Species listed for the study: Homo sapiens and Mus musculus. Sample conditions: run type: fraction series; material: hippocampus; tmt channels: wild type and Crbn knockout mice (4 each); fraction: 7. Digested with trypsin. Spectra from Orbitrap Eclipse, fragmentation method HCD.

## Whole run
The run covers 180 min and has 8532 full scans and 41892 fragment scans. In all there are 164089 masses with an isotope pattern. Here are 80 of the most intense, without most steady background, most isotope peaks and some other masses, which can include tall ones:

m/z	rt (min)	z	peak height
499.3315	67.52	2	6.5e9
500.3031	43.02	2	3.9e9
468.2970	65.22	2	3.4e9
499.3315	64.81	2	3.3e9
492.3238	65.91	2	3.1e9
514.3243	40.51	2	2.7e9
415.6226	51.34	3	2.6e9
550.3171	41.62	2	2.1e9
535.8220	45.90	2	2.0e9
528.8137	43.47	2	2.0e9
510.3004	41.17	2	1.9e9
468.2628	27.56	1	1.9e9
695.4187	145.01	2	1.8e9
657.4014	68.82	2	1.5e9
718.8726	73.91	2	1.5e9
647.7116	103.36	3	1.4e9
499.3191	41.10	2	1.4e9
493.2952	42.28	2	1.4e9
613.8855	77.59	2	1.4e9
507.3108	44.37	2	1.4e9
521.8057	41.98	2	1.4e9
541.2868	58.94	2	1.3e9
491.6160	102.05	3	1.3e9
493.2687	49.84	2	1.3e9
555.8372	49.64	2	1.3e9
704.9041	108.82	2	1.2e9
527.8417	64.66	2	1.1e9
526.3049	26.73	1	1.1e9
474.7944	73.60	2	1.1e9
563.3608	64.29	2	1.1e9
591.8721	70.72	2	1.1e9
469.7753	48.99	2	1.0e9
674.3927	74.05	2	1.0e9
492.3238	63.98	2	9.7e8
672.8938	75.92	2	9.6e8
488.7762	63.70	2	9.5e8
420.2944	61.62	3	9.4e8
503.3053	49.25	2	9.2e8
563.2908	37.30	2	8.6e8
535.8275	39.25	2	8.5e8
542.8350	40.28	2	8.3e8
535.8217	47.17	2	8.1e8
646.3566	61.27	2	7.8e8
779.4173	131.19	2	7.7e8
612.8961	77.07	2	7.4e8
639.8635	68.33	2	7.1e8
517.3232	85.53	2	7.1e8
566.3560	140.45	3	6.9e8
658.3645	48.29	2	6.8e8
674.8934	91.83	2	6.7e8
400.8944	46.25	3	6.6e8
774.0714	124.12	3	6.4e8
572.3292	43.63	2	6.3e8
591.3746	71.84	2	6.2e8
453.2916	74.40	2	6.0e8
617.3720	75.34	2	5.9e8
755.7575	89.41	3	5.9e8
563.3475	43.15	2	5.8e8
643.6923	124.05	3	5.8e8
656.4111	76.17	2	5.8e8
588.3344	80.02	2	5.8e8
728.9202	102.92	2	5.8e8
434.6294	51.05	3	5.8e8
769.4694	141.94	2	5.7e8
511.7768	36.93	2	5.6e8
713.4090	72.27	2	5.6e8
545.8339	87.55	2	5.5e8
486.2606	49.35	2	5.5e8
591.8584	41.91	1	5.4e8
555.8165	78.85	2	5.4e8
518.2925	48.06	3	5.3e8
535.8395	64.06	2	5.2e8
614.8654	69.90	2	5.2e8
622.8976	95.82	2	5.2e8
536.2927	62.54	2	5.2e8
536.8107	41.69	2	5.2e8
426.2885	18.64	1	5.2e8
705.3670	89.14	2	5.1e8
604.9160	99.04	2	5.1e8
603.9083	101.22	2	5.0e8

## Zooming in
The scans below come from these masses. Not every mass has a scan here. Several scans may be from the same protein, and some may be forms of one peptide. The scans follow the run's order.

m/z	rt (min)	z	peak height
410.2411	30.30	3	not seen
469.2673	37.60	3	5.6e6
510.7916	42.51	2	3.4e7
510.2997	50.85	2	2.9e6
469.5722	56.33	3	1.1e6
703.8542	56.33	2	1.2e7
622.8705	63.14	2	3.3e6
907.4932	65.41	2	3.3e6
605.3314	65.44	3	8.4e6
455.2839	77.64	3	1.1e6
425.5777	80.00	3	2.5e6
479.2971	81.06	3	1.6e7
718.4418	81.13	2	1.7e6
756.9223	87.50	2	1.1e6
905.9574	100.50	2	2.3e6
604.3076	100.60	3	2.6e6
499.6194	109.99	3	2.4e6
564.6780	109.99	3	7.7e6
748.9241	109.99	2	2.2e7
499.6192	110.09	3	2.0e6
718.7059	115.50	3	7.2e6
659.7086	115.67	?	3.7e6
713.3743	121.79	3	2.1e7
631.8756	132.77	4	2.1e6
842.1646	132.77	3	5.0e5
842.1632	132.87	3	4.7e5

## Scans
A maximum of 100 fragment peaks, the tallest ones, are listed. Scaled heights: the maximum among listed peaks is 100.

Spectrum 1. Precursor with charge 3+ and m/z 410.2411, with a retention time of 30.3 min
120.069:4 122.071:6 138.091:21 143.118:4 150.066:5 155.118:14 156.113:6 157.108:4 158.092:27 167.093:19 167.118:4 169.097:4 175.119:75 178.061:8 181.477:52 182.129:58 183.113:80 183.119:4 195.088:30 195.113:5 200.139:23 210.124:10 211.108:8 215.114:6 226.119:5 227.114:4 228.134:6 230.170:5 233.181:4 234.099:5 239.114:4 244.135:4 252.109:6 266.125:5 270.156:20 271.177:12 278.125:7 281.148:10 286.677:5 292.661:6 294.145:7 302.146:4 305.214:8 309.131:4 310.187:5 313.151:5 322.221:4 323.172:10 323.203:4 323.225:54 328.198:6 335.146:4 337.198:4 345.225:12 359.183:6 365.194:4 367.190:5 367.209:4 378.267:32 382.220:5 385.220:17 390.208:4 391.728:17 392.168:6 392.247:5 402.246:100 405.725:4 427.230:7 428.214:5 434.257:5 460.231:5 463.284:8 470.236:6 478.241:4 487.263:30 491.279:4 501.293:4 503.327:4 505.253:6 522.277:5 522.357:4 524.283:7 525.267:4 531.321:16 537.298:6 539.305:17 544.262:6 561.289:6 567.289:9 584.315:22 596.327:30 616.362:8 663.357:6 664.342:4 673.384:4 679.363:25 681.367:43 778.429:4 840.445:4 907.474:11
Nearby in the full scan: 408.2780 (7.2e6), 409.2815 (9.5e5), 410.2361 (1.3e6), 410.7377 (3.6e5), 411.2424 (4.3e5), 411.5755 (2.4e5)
Potential peptides:
1. (+304.21)-SRPPPAGSR - almost certain, 99%
Protein: Coiled-coil domain-containing protein 177 (Ccdc177, Q3UHB8)
Interpreted peaks: [(157.11, "y1-H2O"), (158.09, "y1-NH3"), (175.12, "y1"), (226.12, "internal-PAG"), (244.14, "y5++"), (292.66, "y6++"), (302.15, "y3-NH3"), (305.21, "tag ion"), (313.15, "internal-PAGS"), (323.17, "internal-PPAG"), (323.20, "b3++"), (390.21, "y4"), (392.25, "b1"), (470.24, "y5-NH3"), (487.26, "y5"), (531.32, "b2-NH3"), (567.29, "y6-NH3"), (584.32, "y6"), (663.36, "y7-H2O"), (664.34, "y7-NH3"), (681.37, "y7")]

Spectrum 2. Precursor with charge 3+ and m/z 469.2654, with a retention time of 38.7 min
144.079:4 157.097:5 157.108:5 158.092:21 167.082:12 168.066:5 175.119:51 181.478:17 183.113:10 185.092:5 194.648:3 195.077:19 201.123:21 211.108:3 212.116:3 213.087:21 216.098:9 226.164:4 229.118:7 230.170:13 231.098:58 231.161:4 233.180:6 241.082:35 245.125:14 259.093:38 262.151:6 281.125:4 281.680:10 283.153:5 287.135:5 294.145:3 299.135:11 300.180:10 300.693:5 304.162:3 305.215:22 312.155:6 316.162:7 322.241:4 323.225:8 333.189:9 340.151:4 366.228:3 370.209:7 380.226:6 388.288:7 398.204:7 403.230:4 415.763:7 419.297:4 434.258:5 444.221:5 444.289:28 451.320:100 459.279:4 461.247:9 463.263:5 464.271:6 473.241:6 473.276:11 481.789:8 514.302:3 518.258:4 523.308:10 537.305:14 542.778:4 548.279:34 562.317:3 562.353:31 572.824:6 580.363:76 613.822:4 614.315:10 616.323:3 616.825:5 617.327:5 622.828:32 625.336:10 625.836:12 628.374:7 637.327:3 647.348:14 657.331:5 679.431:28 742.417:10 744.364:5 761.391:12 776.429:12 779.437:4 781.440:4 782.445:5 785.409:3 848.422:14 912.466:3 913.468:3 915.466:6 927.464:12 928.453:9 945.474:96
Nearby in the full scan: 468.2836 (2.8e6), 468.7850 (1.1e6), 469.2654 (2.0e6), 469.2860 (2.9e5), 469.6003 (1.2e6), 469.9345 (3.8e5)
Potential peptides:
1. (+304.21)-RPSNVSQASR - almost certain, 99%
Protein: Sodium channel protein type 2 subunit alpha (Scn2a, B1AWN6)
Interpreted peaks: [(157.11, "y1-H2O"), (158.09, "y1-NH3"), (175.12, "y1"), (231.16, "b1++"), (245.13, "y2-NH3"), (262.15, "y2"), (281.13, "internal-PSN-H2O"), (287.14, "internal-SQA"), (299.14, "internal-PSN"), (305.22, "tag ion"), (316.16, "y3-NH3"), (333.19, "y3"), (380.23, "b4++"), (398.20, "internal-PSNV"), (444.22, "y4-NH3"), (461.25, "y4"), (463.26, "p-H2O+++"), (464.27, "b6-H2O++"), (473.24, "y9++"), (473.28, "b6++"), (537.31, "b7++"), (548.28, "y5"), (572.82, "b8++"), (628.37, "b3-NH3"), (647.35, "y6"), (742.42, "b4-NH3"), (744.36, "y7-NH3"), (761.39, "y7"), (848.42, "y8"), (927.46, "y9-H2O"), (928.45, "y9-NH3"), (945.47, "y9")]

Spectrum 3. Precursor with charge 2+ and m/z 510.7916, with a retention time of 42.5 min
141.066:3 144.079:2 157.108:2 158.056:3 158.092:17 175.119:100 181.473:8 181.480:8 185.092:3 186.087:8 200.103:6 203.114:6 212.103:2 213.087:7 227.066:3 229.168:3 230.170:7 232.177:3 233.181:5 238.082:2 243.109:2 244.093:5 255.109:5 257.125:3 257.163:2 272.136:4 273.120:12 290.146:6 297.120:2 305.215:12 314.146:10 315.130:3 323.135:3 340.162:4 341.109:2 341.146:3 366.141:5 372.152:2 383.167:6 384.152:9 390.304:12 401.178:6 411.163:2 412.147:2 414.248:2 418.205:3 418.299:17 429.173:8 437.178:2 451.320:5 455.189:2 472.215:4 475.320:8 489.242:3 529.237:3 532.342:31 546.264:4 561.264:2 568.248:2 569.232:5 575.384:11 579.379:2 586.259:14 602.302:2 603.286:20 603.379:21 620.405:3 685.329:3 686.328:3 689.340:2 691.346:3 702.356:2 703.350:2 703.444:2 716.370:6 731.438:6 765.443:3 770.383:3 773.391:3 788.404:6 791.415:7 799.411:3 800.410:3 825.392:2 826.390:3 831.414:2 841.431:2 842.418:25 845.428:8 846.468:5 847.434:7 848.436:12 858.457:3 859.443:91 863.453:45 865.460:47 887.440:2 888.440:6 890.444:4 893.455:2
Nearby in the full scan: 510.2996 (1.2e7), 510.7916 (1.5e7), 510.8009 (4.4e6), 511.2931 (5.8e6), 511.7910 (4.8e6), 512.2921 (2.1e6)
Potential peptides:
1. (+304.21)-IGGAQN(+0.98)R - almost certain, 99%
Protein: Macrophage migration inhibitory factor (Mif, P34884)
Interpreted peaks: [(157.11, "y1-H2O"), (158.09, "y1-NH3"), (175.12, "y1"), (186.09, "internal-GGA"), (257.13, "internal-GAQ"), (272.14, "y2-H2O"), (273.12, "y2-NH3"), (290.15, "y2"), (305.22, "tag ion"), (314.15, "internal-GGAQ"), (315.13, "internal-AQN(+0.98)"), (372.15, "internal-GAQN(+0.98)"), (390.30, "a1"), (401.18, "y3-NH3"), (418.21, "y3"), (418.30, "b1"), (472.22, "y4-NH3"), (475.32, "b2"), (489.24, "y4"), (529.24, "y5-NH3"), (532.34, "b3"), (546.26, "y5"), (575.38, "a4"), (586.26, "y6-NH3"), (603.29, "y6"), (603.38, "b4"), (703.44, "a5"), (731.44, "b5"), (846.47, "b6")]

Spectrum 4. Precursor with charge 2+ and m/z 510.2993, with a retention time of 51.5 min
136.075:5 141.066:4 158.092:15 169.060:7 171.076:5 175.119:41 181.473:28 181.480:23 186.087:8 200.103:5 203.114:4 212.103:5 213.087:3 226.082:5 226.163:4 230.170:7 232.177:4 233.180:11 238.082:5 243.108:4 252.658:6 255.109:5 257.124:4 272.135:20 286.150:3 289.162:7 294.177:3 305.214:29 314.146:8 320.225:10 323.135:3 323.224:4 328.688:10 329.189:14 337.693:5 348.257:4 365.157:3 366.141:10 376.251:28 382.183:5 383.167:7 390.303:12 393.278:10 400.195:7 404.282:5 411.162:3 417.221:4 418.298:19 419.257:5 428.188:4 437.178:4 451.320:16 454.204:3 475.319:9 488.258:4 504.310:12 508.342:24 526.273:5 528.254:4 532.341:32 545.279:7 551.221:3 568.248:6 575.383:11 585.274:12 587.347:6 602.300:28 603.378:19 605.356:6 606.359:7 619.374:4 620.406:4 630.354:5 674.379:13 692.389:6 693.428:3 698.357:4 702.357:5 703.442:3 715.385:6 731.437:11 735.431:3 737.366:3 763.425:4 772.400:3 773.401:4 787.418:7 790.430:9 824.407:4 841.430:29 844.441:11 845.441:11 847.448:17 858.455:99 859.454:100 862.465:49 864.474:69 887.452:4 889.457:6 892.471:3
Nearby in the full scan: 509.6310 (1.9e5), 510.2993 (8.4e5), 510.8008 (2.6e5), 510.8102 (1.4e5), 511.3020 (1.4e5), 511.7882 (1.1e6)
Compared with scan 3, this peptide measures about 0.98 Da lighter. The peaks in common include scan 3's b1, b2, b3, b4, b5 and y1. Shifted by that mass: that scan's y2 to 289.16, y3 to 417.22, y4 to 488.26, y5 to 545.28, y6 to 602.30.
Potential peptides:
1. (+304.21)-IGGAQNR - almost certain, 99%
Protein: Macrophage migration inhibitory factor (Mif, P34884)
Interpreted peaks: [(158.09, "y1-NH3"), (175.12, "y1"), (186.09, "internal-GGA"), (257.12, "internal-GAQ"), (272.14, "y2-NH3"), (289.16, "y2"), (305.21, "tag ion"), (314.15, "internal-AQN"), (390.30, "a1"), (400.20, "y3-NH3"), (417.22, "y3"), (418.30, "b1"), (475.32, "b2"), (488.26, "y4"), (528.25, "y5-NH3"), (532.34, "b3"), (545.28, "y5"), (575.38, "a4"), (585.27, "y6-NH3"), (602.30, "y6"), (603.38, "b4"), (703.44, "a5"), (731.44, "b5")]

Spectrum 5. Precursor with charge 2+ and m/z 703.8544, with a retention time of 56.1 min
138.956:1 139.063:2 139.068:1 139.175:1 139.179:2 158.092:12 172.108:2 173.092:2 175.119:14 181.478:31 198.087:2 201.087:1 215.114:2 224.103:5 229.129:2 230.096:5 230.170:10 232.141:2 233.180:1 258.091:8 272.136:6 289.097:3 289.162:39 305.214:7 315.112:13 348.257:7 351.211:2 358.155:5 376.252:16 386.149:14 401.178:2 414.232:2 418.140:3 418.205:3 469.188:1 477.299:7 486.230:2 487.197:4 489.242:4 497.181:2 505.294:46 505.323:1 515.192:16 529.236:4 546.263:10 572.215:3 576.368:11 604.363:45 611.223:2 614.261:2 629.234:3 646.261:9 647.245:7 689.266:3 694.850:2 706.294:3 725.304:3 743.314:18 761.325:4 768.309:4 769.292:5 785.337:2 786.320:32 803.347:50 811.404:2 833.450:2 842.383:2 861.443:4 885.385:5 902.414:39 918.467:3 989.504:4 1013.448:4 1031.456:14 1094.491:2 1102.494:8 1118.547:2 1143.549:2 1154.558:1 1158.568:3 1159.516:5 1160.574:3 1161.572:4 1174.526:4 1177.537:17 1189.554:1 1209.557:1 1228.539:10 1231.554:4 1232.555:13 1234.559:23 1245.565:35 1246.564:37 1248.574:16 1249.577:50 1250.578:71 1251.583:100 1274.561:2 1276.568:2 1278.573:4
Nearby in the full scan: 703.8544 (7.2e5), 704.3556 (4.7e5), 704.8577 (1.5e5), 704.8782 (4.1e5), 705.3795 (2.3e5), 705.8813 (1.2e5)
Potential peptides:
1. (+304.21)-AEVPC(+57.02)GAEGGR - almost certain, 99%
Protein: Coiled-coil domain-containing protein 177 (Ccdc177, Q3UHB8)
Interpreted peaks: [(158.09, "y1-NH3"), (175.12, "y1"), (215.11, "y2-NH3"), (232.14, "y2"), (272.14, "y3-NH3"), (289.10, "internal-C(+57.02)GA"), (289.16, "y3"), (305.21, "tag ion"), (315.11, "internal-PC(+57.02)G"), (348.26, "a1"), (376.25, "b1"), (386.15, "internal-PC(+57.02)GA"), (401.18, "y4-NH3"), (418.14, "internal-C(+57.02)GAE"), (418.21, "y4"), (477.30, "a2"), (489.24, "y5"), (505.29, "b2"), (515.19, "internal-PC(+57.02)GAE"), (529.24, "y6-NH3"), (546.26, "y6"), (572.22, "internal-PC(+57.02)GAEG"), (576.37, "a3"), (604.36, "b3"), (689.27, "y7-NH3"), (694.85, "p-H2O++"), (706.29, "y7"), (785.34, "y8-H2O"), (786.32, "y8-NH3"), (803.35, "y8"), (833.45, "a5"), (861.44, "b5"), (885.39, "y9-NH3"), (902.41, "y9"), (918.47, "b6"), (989.50, "b7"), (1013.45, "y10-H2O"), (1031.46, "y10"), (1118.55, "b8")]

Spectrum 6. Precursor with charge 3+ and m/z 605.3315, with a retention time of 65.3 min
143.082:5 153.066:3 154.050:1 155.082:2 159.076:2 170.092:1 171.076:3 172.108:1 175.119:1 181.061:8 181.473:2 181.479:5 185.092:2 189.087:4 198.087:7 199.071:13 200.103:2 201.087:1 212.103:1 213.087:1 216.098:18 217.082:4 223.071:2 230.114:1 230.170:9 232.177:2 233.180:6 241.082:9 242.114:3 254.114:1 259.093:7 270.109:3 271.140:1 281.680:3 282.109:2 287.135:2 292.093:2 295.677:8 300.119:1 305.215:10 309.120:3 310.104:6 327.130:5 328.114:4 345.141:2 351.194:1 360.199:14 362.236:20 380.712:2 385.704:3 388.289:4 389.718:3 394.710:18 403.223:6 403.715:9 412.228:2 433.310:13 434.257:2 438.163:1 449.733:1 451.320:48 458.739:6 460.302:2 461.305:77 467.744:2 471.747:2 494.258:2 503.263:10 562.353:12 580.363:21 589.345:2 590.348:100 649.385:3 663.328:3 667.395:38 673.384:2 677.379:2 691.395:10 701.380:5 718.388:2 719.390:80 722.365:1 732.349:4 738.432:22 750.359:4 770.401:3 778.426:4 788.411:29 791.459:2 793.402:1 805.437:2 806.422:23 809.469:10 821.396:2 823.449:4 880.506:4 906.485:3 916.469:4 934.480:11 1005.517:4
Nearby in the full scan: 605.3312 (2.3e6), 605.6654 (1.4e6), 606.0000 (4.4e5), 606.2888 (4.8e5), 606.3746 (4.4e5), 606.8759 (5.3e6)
Potential peptides:
1. (+304.21)-GVEESQAAASEK(+304.21) - almost certain, 99%
Protein: Protein TMED8 (Tmed8, Q3UHI4)
Interpreted peaks: [(143.08, "internal-AA"), (159.08, "internal-AS"), (172.11, "internal-QA-CO"), (189.09, "internal-ES-CO"), (198.09, "internal-SQ-H2O"), (199.07, "internal-ES-H2O"), (200.10, "internal-QA"), (212.10, "internal-AAS-H2O"), (216.10, "internal-SQ"), (217.08, "internal-ES"), (230.11, "internal-AAS"), (241.08, "internal-EE-H2O"), (259.09, "internal-EE"), (271.14, "internal-QAA"), (281.68, "y2-H2O++"), (287.14, "internal-SQA"), (305.22, "tag ion"), (327.13, "internal-ESQ-H2O"), (345.14, "internal-ESQ"), (362.24, "b1"), (433.31, "a2"), (451.32, "y1"), (461.31, "b2"), (562.35, "a3"), (580.36, "y2"), (590.35, "b3"), (649.39, "y3-H2O"), (667.40, "y3"), (691.40, "a4"), (701.38, "b4-H2O"), (719.39, "b4"), (738.43, "y4"), (778.43, "a5"), (788.41, "b5-H2O"), (791.46, "y5-H2O"), (806.42, "b5"), (809.47, "y5"), (880.51, "y6"), (906.49, "a6"), (916.47, "b6-H2O"), (934.48, "b6"), (1005.52, "b7")]

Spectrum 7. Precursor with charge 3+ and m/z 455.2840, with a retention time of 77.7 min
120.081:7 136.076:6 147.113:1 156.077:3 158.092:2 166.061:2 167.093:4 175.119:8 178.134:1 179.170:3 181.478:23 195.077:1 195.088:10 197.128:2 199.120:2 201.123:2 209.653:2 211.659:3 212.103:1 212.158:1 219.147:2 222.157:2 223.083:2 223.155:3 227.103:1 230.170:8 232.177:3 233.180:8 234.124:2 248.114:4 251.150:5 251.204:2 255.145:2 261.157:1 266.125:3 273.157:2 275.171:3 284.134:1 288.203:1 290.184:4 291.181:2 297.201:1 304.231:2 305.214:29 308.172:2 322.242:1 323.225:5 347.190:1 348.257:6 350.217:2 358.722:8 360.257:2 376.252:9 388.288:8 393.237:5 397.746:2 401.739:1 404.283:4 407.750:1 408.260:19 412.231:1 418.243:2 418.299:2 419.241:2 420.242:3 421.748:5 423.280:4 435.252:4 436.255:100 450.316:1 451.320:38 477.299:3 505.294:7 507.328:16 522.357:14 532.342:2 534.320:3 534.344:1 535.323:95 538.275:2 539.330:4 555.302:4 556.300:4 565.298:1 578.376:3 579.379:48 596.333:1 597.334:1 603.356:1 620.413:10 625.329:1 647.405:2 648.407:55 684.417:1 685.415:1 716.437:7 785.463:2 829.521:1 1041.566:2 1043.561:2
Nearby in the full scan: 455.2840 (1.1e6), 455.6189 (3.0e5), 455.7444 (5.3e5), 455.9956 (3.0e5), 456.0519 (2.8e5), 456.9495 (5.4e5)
Potential peptides:
1. (+304.21)-MVLHGAK(+304.21) - almost certain, 99%
Protein: ER membrane protein complex subunit 8 (Emc8, O70378)
Interpreted peaks: [(167.09, "internal-HG-CO"), (195.09, "internal-HG"), (223.16, "internal-LH-CO"), (251.15, "internal-LH"), (266.13, "internal-HGA"), (305.21, "tag ion"), (308.17, "internal-LHG"), (350.22, "internal-VLH"), (358.72, "y4++"), (393.24, "b4++"), (408.26, "a1"), (421.75, "b5++"), (436.26, "b1"), (451.32, "y1"), (507.33, "a2"), (522.36, "y2"), (535.32, "b2"), (579.38, "y3"), (620.41, "a3"), (648.41, "b3"), (716.44, "y4"), (785.46, "b4"), (829.52, "y5")]

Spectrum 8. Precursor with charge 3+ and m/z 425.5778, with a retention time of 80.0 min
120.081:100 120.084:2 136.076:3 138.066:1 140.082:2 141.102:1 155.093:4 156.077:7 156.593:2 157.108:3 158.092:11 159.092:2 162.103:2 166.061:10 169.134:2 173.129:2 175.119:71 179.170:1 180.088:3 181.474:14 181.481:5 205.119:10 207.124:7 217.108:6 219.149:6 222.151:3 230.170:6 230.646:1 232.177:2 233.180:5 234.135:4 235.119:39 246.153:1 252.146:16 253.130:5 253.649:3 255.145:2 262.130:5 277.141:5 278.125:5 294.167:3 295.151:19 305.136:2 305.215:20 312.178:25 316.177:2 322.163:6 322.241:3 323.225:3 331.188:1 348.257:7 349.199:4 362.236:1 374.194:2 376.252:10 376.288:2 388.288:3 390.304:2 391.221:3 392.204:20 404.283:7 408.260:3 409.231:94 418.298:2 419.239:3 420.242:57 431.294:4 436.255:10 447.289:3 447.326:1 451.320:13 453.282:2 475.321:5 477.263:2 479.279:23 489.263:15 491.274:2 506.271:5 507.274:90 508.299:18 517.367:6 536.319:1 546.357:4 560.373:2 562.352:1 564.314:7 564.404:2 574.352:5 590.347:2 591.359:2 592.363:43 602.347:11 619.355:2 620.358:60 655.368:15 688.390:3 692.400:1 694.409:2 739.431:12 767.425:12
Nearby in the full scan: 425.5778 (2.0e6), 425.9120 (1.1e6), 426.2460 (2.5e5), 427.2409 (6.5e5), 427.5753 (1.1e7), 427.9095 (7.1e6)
Potential peptides:
1. (+304.21)-DSLFVPHR - almost certain, 99%
Protein: Sodium channel protein type 2 subunit alpha (Scn2a, B1AWN6) (or a close relative)
Interpreted peaks: [(120.08, "F immonium"), (156.59, "y2++"), (157.11, "y1-H2O"), (158.09, "y1-NH3"), (175.12, "y1"), (205.12, "y3++"), (207.12, "internal-PH-CO"), (235.12, "internal-PH"), (294.17, "y2-H2O"), (295.15, "y2-NH3"), (305.22, "tag ion"), (312.18, "y2"), (391.22, "y3-H2O"), (392.20, "y3-NH3"), (409.23, "y3"), (419.24, "y7-H2O++"), (420.24, "b1"), (479.28, "a2"), (489.26, "b2-H2O"), (491.27, "y4-NH3"), (507.27, "b2"), (508.30, "y4"), (592.36, "a3"), (602.35, "b3-H2O"), (620.36, "b3"), (655.37, "y5"), (739.43, "a4"), (767.43, "b4")]

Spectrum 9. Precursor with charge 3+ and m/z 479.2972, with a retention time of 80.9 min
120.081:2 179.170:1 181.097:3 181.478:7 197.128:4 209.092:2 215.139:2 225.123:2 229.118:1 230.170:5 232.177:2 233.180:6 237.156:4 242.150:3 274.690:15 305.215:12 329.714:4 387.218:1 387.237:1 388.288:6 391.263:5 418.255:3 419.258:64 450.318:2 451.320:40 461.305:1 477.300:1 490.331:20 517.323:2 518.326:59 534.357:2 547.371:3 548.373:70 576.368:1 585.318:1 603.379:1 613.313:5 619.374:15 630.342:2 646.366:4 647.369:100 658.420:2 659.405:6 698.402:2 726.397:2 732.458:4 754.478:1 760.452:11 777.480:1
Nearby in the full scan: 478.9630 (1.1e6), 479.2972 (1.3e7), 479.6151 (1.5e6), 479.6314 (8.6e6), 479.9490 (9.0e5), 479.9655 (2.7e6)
Potential peptides:
1. (+304.21)-NVELQPK(+304.21) - almost certain, 99%
Protein: Sodium channel protein type 2 subunit alpha (Scn2a, B1AWN6) (or a close relative)
Interpreted peaks: [(229.12, "internal-VE"), (242.15, "internal-LQ"), (274.69, "y2++"), (305.22, "tag ion"), (391.26, "a1"), (419.26, "b1"), (451.32, "y1"), (490.33, "a2"), (518.33, "b2"), (548.37, "y2"), (619.37, "a3"), (630.34, "b3-NH3"), (647.37, "b3"), (658.42, "y3-H2O"), (659.41, "y3-NH3"), (732.46, "a4"), (760.45, "b4")]

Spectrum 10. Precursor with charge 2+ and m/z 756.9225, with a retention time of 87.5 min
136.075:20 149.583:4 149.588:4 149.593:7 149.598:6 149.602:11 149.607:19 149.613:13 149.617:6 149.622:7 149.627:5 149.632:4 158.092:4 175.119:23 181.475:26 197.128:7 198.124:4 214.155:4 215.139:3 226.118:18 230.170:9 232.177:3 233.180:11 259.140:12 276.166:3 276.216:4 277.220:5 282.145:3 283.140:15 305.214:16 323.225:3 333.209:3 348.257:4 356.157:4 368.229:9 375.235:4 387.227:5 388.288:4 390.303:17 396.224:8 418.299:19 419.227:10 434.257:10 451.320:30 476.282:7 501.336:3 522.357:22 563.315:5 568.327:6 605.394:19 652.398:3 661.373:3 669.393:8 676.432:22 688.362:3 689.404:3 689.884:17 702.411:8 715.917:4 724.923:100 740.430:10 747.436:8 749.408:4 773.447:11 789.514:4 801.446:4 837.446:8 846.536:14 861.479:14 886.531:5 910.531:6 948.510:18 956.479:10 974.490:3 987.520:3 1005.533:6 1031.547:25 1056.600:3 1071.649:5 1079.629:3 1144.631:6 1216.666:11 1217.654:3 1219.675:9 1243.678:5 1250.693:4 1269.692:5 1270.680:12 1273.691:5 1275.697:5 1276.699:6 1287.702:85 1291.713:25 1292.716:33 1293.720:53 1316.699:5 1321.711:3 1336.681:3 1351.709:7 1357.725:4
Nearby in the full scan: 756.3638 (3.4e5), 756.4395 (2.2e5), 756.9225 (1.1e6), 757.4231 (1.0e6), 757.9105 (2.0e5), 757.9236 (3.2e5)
Potential peptides:
1. (+304.21)-LM(+15.99)SNALSTVTR - highly likely, 90%
Protein: Mitochondrial carrier homolog 1 (Mtch1, Q791T5)
Interpreted peaks: [(158.09, "y1-NH3"), (175.12, "y1"), (259.14, "y2-NH3"), (276.17, "y2"), (305.21, "tag ion"), (375.24, "y3"), (390.30, "a1"), (418.30, "b1"), (476.28, "y4"), (501.34, "b2-CH4SO"), (563.32, "y5"), (702.41, "b4-CH4SO"), (724.92, "p-CH4SO++"), (747.44, "y7"), (773.45, "b5-CH4SO"), (837.45, "b5"), (861.48, "y8"), (886.53, "b6-CH4SO"), (948.51, "y9"), (1031.55, "y10-CH4SO"), (1219.68, "b9-H2O")]

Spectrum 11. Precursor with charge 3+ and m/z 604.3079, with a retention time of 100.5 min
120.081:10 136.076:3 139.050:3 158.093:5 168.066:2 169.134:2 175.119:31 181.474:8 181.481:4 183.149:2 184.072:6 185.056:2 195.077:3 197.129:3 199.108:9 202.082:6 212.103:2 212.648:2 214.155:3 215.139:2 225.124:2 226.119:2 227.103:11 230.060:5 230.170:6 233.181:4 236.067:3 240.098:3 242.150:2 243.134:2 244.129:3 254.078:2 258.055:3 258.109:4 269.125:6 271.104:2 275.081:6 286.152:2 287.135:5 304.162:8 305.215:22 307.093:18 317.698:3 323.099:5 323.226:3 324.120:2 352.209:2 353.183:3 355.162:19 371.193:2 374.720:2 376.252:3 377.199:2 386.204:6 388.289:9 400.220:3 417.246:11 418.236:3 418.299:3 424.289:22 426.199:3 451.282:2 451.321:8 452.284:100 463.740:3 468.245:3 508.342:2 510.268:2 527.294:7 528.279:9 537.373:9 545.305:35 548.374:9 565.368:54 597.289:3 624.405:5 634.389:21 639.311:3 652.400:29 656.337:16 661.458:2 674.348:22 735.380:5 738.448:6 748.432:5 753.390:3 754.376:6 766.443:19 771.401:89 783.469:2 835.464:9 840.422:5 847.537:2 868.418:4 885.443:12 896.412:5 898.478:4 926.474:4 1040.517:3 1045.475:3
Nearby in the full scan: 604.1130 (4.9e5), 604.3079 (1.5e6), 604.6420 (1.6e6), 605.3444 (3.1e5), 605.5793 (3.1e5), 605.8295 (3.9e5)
Potential peptides:
1. (+304.21)-FLSNC(+57.02)NPEQLER - almost certain, 99%
Protein: Small ribosomal subunit protein mS29 (Dap3, Q9ER88)
Interpreted peaks: [(120.08, "F immonium"), (158.09, "y1-NH3"), (175.12, "y1"), (184.07, "internal-SN-H2O"), (199.11, "internal-PE-CO"), (202.08, "internal-SN"), (212.10, "internal-NP"), (214.16, "internal-QL-CO"), (215.14, "internal-LE-CO"), (225.12, "internal-LE-H2O"), (227.10, "internal-PE"), (240.10, "internal-EQ-H2O"), (242.15, "internal-QL"), (243.13, "internal-LE"), (258.11, "internal-EQ"), (275.08, "internal-NC(+57.02)"), (286.15, "y2-H2O"), (287.14, "y2-NH3"), (304.16, "y2"), (305.22, "tag ion"), (353.18, "internal-EQL-H2O"), (355.16, "internal-PEQ"), (371.19, "internal-EQL"), (377.20, "y6-H2O++"), (386.20, "y6++"), (400.22, "y3-NH3"), (417.25, "y3"), (424.29, "a1"), (452.28, "b1"), (468.25, "internal-PEQL"), (527.29, "y4-H2O"), (528.28, "y4-NH3"), (537.37, "a2"), (545.31, "y4"), (565.37, "b2"), (597.29, "internal-PEQLE"), (624.41, "a3"), (634.39, "b3-H2O"), (652.40, "b3"), (656.34, "y5-H2O"), (674.35, "y5"), (738.45, "a4"), (748.43, "b4-H2O"), (753.39, "y6-H2O"), (754.38, "y6-NH3"), (766.44, "b4"), (771.40, "y6"), (868.42, "y7-NH3"), (885.44, "y7"), (898.48, "a5"), (926.47, "b5"), (1040.52, "b6"), (1045.48, "y8")]

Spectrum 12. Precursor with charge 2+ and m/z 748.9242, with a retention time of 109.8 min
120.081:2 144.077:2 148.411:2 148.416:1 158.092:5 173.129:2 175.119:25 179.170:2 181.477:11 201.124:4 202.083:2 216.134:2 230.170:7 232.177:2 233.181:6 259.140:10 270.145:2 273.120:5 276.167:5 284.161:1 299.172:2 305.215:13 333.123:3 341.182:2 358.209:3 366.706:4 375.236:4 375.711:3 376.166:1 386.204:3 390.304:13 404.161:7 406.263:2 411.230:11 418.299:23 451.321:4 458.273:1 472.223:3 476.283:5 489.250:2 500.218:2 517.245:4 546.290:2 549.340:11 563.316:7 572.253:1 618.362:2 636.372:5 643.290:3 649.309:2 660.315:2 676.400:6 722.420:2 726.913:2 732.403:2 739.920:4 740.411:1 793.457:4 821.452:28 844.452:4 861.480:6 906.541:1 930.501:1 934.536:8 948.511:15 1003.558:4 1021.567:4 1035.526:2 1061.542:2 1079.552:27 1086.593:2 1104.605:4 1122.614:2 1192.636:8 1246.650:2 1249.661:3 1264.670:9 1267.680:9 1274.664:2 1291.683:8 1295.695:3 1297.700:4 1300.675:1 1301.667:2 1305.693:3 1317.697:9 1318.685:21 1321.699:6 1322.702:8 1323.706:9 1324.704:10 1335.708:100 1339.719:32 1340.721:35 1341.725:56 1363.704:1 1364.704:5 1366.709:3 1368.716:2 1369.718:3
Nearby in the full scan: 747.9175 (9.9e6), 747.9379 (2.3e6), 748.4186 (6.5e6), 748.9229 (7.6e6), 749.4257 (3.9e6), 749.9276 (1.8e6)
Against scan 10, the neutral mass is about 16.00 Da lighter. Recurring here: that scan's b1, y1, y2, y3, y4, y5, y8 and y9. Moved by the same mass: scan 10's b5 to 821.45.
Potential peptides:
1. (+304.21)-LMSNALSTVTR - almost certain, 99%
Protein: Mitochondrial carrier homolog 1 (Mtch1, Q791T5)
Interpreted peaks: [(158.09, "y1-NH3"), (175.12, "y1"), (259.14, "y2-NH3"), (273.12, "internal-SNA"), (276.17, "y2"), (299.17, "internal-NAL"), (305.22, "tag ion"), (333.12, "internal-MSN"), (358.21, "y3-NH3"), (375.24, "y3"), (386.20, "internal-SNAL"), (390.30, "a1"), (404.16, "internal-MSNA"), (418.30, "b1"), (458.27, "y4-H2O"), (476.28, "y4"), (546.29, "y5-NH3"), (549.34, "b2"), (563.32, "y5"), (618.36, "b3-H2O"), (636.37, "b3"), (676.40, "y6"), (732.40, "b4-H2O"), (739.92, "p-H2O++"), (740.41, "p-NH3++"), (793.46, "a5"), (821.45, "b5"), (844.45, "y8-NH3"), (861.48, "y8"), (906.54, "a6"), (930.50, "y9-H2O"), (934.54, "b6"), (948.51, "y9"), (1003.56, "b7-H2O"), (1021.57, "b7"), (1061.54, "y10-H2O"), (1079.55, "y10"), (1104.61, "b8-H2O"), (1122.61, "b8")]

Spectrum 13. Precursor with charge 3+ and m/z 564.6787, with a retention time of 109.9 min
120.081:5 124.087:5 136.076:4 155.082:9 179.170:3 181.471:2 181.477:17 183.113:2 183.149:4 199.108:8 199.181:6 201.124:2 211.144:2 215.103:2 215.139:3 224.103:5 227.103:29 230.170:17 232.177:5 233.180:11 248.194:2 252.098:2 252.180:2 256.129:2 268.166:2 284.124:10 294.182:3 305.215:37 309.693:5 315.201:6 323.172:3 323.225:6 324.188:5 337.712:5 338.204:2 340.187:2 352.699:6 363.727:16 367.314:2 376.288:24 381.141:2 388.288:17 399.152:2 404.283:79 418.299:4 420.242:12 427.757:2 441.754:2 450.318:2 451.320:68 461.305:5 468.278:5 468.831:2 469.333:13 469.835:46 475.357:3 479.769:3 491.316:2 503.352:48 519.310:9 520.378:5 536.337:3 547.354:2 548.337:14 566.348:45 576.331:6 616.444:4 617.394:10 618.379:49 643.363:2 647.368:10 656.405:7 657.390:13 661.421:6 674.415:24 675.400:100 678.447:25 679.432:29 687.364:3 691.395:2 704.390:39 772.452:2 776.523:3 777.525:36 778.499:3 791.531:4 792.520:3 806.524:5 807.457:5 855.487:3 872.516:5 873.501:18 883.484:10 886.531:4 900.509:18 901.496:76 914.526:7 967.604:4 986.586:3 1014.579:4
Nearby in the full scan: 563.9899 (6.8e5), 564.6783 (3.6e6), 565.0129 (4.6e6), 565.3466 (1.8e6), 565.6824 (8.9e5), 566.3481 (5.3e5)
Potential peptides:
1. (+304.21)-DVQGPLVLDK(+304.21) - almost certain, 99%
Protein: Complex I intermediate-associated protein 30, mitochondrial (Ndufaf1, Q9CWX2)
Interpreted peaks: [(268.17, "internal-GPL"), (305.22, "tag ion"), (420.24, "b1"), (451.32, "y1"), (491.32, "a2"), (519.31, "b2"), (548.34, "y2-H2O"), (566.35, "y2"), (647.37, "b3"), (661.42, "y3-H2O"), (679.43, "y3"), (687.36, "b4-NH3"), (704.39, "b4"), (778.50, "y4"), (886.53, "a6"), (914.53, "b6")]

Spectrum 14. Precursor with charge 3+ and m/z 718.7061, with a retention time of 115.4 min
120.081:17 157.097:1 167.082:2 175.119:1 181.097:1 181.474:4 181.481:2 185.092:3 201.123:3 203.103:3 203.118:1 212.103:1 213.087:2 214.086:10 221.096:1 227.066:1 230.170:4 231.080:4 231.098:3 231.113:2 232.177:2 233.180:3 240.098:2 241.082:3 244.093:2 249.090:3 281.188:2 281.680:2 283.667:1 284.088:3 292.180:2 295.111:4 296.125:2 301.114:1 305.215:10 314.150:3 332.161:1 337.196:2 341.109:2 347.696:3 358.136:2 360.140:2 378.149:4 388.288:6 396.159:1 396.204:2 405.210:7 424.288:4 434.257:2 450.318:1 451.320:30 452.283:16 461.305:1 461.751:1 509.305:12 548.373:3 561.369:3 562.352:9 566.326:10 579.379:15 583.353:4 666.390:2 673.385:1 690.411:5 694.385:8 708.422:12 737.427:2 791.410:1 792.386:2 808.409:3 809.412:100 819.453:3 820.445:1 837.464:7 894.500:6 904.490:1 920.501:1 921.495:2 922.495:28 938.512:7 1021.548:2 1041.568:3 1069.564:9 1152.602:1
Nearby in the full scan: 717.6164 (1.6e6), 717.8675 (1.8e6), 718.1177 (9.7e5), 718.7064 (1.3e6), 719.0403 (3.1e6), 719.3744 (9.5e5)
Potential peptides:
1. (+304.21)-FGGQDIFM(+15.99)TEEQK(+304.21) - almost certain, 99%
Protein: Sodium channel protein type 2 subunit alpha (Scn2a, B1AWN6) (or a close relative)
Interpreted peaks: [(120.08, "F immonium"), (203.10, "internal-TE-CO"), (213.09, "internal-TE-H2O"), (221.10, "internal-M(+15.99)T-CO"), (231.08, "internal-M(+15.99)T-H2O"), (231.10, "internal-TE"), (244.09, "internal-QD"), (249.09, "internal-M(+15.99)T"), (281.68, "y2-NH3++"), (295.11, "internal-FM(+15.99)"), (301.11, "internal-GQD"), (305.22, "tag ion"), (358.14, "internal-GGQD"), (360.14, "internal-TEE"), (378.15, "internal-FM(+15.99)T-H2O"), (396.16, "internal-FM(+15.99)T"), (424.29, "a1"), (451.32, "y1"), (452.28, "b1"), (509.31, "b2"), (561.37, "y2-H2O"), (562.35, "y2-NH3"), (566.33, "b3"), (579.38, "y2"), (666.39, "a4"), (690.41, "y3-H2O"), (694.39, "b4"), (708.42, "y3"), (792.39, "b5-NH3"), (809.41, "b5"), (819.45, "y4-H2O"), (820.45, "y4-NH3"), (837.46, "y4"), (894.50, "a6"), (904.49, "b6-H2O"), (920.50, "y5-H2O"), (922.50, "b6"), (938.51, "y5"), (1021.55, "y6-CH4SO"), (1041.57, "a7"), (1069.56, "b7"), (1152.60, "b8-CH4SO")]

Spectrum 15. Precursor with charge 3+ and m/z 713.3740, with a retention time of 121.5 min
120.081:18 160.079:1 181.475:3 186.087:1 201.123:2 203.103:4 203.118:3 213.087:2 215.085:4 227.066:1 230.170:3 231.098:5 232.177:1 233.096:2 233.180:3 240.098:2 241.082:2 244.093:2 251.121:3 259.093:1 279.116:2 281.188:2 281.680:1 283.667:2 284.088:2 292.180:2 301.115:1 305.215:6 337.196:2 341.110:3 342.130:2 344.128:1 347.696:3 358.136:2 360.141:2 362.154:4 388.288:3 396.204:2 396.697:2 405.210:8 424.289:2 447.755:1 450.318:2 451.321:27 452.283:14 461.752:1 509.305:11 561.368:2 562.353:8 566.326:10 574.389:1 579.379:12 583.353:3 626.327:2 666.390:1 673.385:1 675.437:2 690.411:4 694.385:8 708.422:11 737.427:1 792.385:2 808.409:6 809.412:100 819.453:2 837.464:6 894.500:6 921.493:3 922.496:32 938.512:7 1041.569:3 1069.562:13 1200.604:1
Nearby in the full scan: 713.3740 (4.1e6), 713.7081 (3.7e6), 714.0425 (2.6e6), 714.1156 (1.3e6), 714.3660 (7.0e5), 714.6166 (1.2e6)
Relative to scan 14, the neutral mass is about 16.00 Da lighter. The peaks in common include that scan's b5, b6, b7, y1, y2, y3, y4 and y5.
Potential peptides:
1. (+304.21)-FGGQDIFMTEEQK(+304.21) - almost certain, 99%
Protein: Sodium channel protein type 2 subunit alpha (Scn2a, B1AWN6) (or a close relative)
Interpreted peaks: [(120.08, "F immonium"), (186.09, "internal-GQ"), (203.10, "internal-TE-CO"), (213.09, "internal-TE-H2O"), (215.09, "internal-MT-H2O"), (231.10, "internal-TE"), (233.10, "internal-MT"), (241.08, "internal-EE-H2O"), (244.09, "internal-QD"), (251.12, "internal-FM-CO"), (259.09, "internal-EE"), (279.12, "internal-FM"), (281.68, "y2-NH3++"), (301.12, "internal-GQD"), (305.22, "tag ion"), (342.13, "internal-TEE-H2O"), (358.14, "internal-GGQD"), (360.14, "internal-TEE"), (424.29, "a1"), (451.32, "y1"), (452.28, "b1"), (509.31, "b2"), (561.37, "y2-H2O"), (562.35, "y2-NH3"), (566.33, "b3"), (579.38, "y2"), (666.39, "a4"), (690.41, "y3-H2O"), (694.39, "b4"), (708.42, "y3"), (792.39, "b5-NH3"), (809.41, "b5"), (819.45, "y4-H2O"), (837.46, "y4"), (894.50, "a6"), (921.49, "y5-NH3"), (922.50, "b6"), (938.51, "y5"), (1041.57, "a7"), (1069.56, "b7"), (1200.60, "b8")]

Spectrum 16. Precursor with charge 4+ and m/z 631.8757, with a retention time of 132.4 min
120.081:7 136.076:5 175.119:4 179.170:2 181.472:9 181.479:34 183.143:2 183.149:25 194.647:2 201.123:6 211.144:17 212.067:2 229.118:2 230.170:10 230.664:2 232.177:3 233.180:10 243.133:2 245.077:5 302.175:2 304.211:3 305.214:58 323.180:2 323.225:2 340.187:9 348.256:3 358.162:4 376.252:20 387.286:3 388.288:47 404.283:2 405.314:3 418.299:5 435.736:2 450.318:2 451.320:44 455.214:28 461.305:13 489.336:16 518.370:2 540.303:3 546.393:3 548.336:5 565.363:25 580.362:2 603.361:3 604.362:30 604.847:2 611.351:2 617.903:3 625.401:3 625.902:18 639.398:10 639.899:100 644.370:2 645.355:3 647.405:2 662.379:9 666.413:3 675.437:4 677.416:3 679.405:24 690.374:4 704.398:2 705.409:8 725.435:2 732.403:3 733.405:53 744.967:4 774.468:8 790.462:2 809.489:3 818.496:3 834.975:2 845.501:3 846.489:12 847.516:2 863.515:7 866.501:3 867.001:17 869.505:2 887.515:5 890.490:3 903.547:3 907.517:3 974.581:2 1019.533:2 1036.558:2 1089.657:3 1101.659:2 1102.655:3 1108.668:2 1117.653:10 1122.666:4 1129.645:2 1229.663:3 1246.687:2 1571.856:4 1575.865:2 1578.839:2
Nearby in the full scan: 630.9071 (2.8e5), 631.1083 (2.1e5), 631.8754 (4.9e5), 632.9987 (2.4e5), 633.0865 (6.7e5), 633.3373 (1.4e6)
Potential peptides:
1. (+304.21)-ALDEIK(+304.21)PLEDLNNK(+304.21) - almost certain, 99%
Protein: Sodium channel protein type 2 subunit alpha (Scn2a, B1AWN6)
Interpreted peaks: [(183.15, "internal-PL-CO"), (201.12, "internal-LD-CO"), (211.14, "internal-PL"), (229.12, "internal-LD"), (243.13, "internal-EI"), (245.08, "internal-DE"), (305.21, "tag ion"), (340.19, "internal-PLE"), (348.26, "a1"), (358.16, "internal-LDE"), (376.25, "b1"), (451.32, "y1"), (455.21, "internal-PLED"), (489.34, "b2"), (546.39, "internal-IK(+304.21)"), (548.34, "y2-NH3"), (565.36, "y2"), (604.36, "b3"), (639.90, "b6++"), (662.38, "y3-NH3"), (675.44, "internal-EIK(+304.21)"), (679.41, "y3"), (705.41, "a4"), (733.41, "b4"), (744.97, "b8++"), (790.46, "internal-DEIK(+304.21)"), (809.49, "b9++"), (818.50, "a5"), (846.49, "b5"), (867.00, "b10++"), (890.49, "y5-NH3"), (907.52, "y5"), (1019.53, "y6-NH3"), (1036.56, "y6"), (1229.66, "y8-NH3"), (1246.69, "y8")]

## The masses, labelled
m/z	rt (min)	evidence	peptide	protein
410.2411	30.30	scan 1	(+304.21)-SRPPPAGSR	Ccdc177
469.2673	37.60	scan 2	(+304.21)-RPSNVSQASR	Scn2a
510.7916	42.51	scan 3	(+304.21)-IGGAQN(+0.98)R	Mif
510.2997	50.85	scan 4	(+304.21)-IGGAQNR	Mif
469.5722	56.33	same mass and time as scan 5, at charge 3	(+304.21)-AEVPC(+57.02)GAEGGR	Ccdc177
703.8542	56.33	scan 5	(+304.21)-AEVPC(+57.02)GAEGGR	Ccdc177
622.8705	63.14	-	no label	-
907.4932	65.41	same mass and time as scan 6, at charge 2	(+304.21)-GVEESQAAASEK(+304.21)	Tmed8
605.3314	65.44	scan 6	(+304.21)-GVEESQAAASEK(+304.21)	Tmed8
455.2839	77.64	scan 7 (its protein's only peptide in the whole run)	(+304.21)-MVLHGAK(+304.21)	Emc8 (rests on one peptide)
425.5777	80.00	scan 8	(+304.21)-DSLFVPHR	Scn2a (or a close relative)
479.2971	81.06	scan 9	(+304.21)-NVELQPK(+304.21)	Scn2a (or a close relative)
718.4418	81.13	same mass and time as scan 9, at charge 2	(+304.21)-NVELQPK(+304.21)	Scn2a (or a close relative)
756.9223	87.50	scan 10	(+304.21)-LM(+15.99)SNALSTVTR	Mtch1
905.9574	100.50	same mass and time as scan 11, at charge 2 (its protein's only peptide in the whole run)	(+304.21)-FLSNC(+57.02)NPEQLER	Dap3 (rests on one peptide)
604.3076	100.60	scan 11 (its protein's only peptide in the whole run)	(+304.21)-FLSNC(+57.02)NPEQLER	Dap3 (rests on one peptide)
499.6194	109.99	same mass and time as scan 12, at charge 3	(+304.21)-LMSNALSTVTR	Mtch1
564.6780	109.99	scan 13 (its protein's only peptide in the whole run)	(+304.21)-DVQGPLVLDK(+304.21)	Ndufaf1 (rests on one peptide)
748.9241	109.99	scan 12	(+304.21)-LMSNALSTVTR	Mtch1
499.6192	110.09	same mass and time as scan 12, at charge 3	(+304.21)-LMSNALSTVTR	Mtch1
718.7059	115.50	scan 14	(+304.21)-FGGQDIFM(+15.99)TEEQK(+304.21)	Scn2a (or a close relative)
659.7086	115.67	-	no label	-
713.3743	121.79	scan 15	(+304.21)-FGGQDIFMTEEQK(+304.21)	Scn2a (or a close relative)
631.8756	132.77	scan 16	(+304.21)-ALDEIK(+304.21)PLEDLNNK(+304.21)	Scn2a
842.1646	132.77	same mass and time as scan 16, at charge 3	(+304.21)-ALDEIK(+304.21)PLEDLNNK(+304.21)	Scn2a
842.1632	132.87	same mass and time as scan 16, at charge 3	(+304.21)-ALDEIK(+304.21)PLEDLNNK(+304.21)	Scn2a

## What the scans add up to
- Scans 1 and 5: 2 peptides of Coiled-coil domain-containing protein 177 (Ccdc177, Q3UHB8). These scans cover residues 52-62 and 216-224 of its 706 residues.
- Scans 2, 8, 9, 14, 15 and 16: 5 peptides of Sodium channel protein type 2 subunit alpha (Scn2a, B1AWN6). These scans cover residues 609-616, 621-630, 1036-1049, 1437-1443 and 1484-1496 of its 2006 residues. 3 of the peptides could also come from a close relative.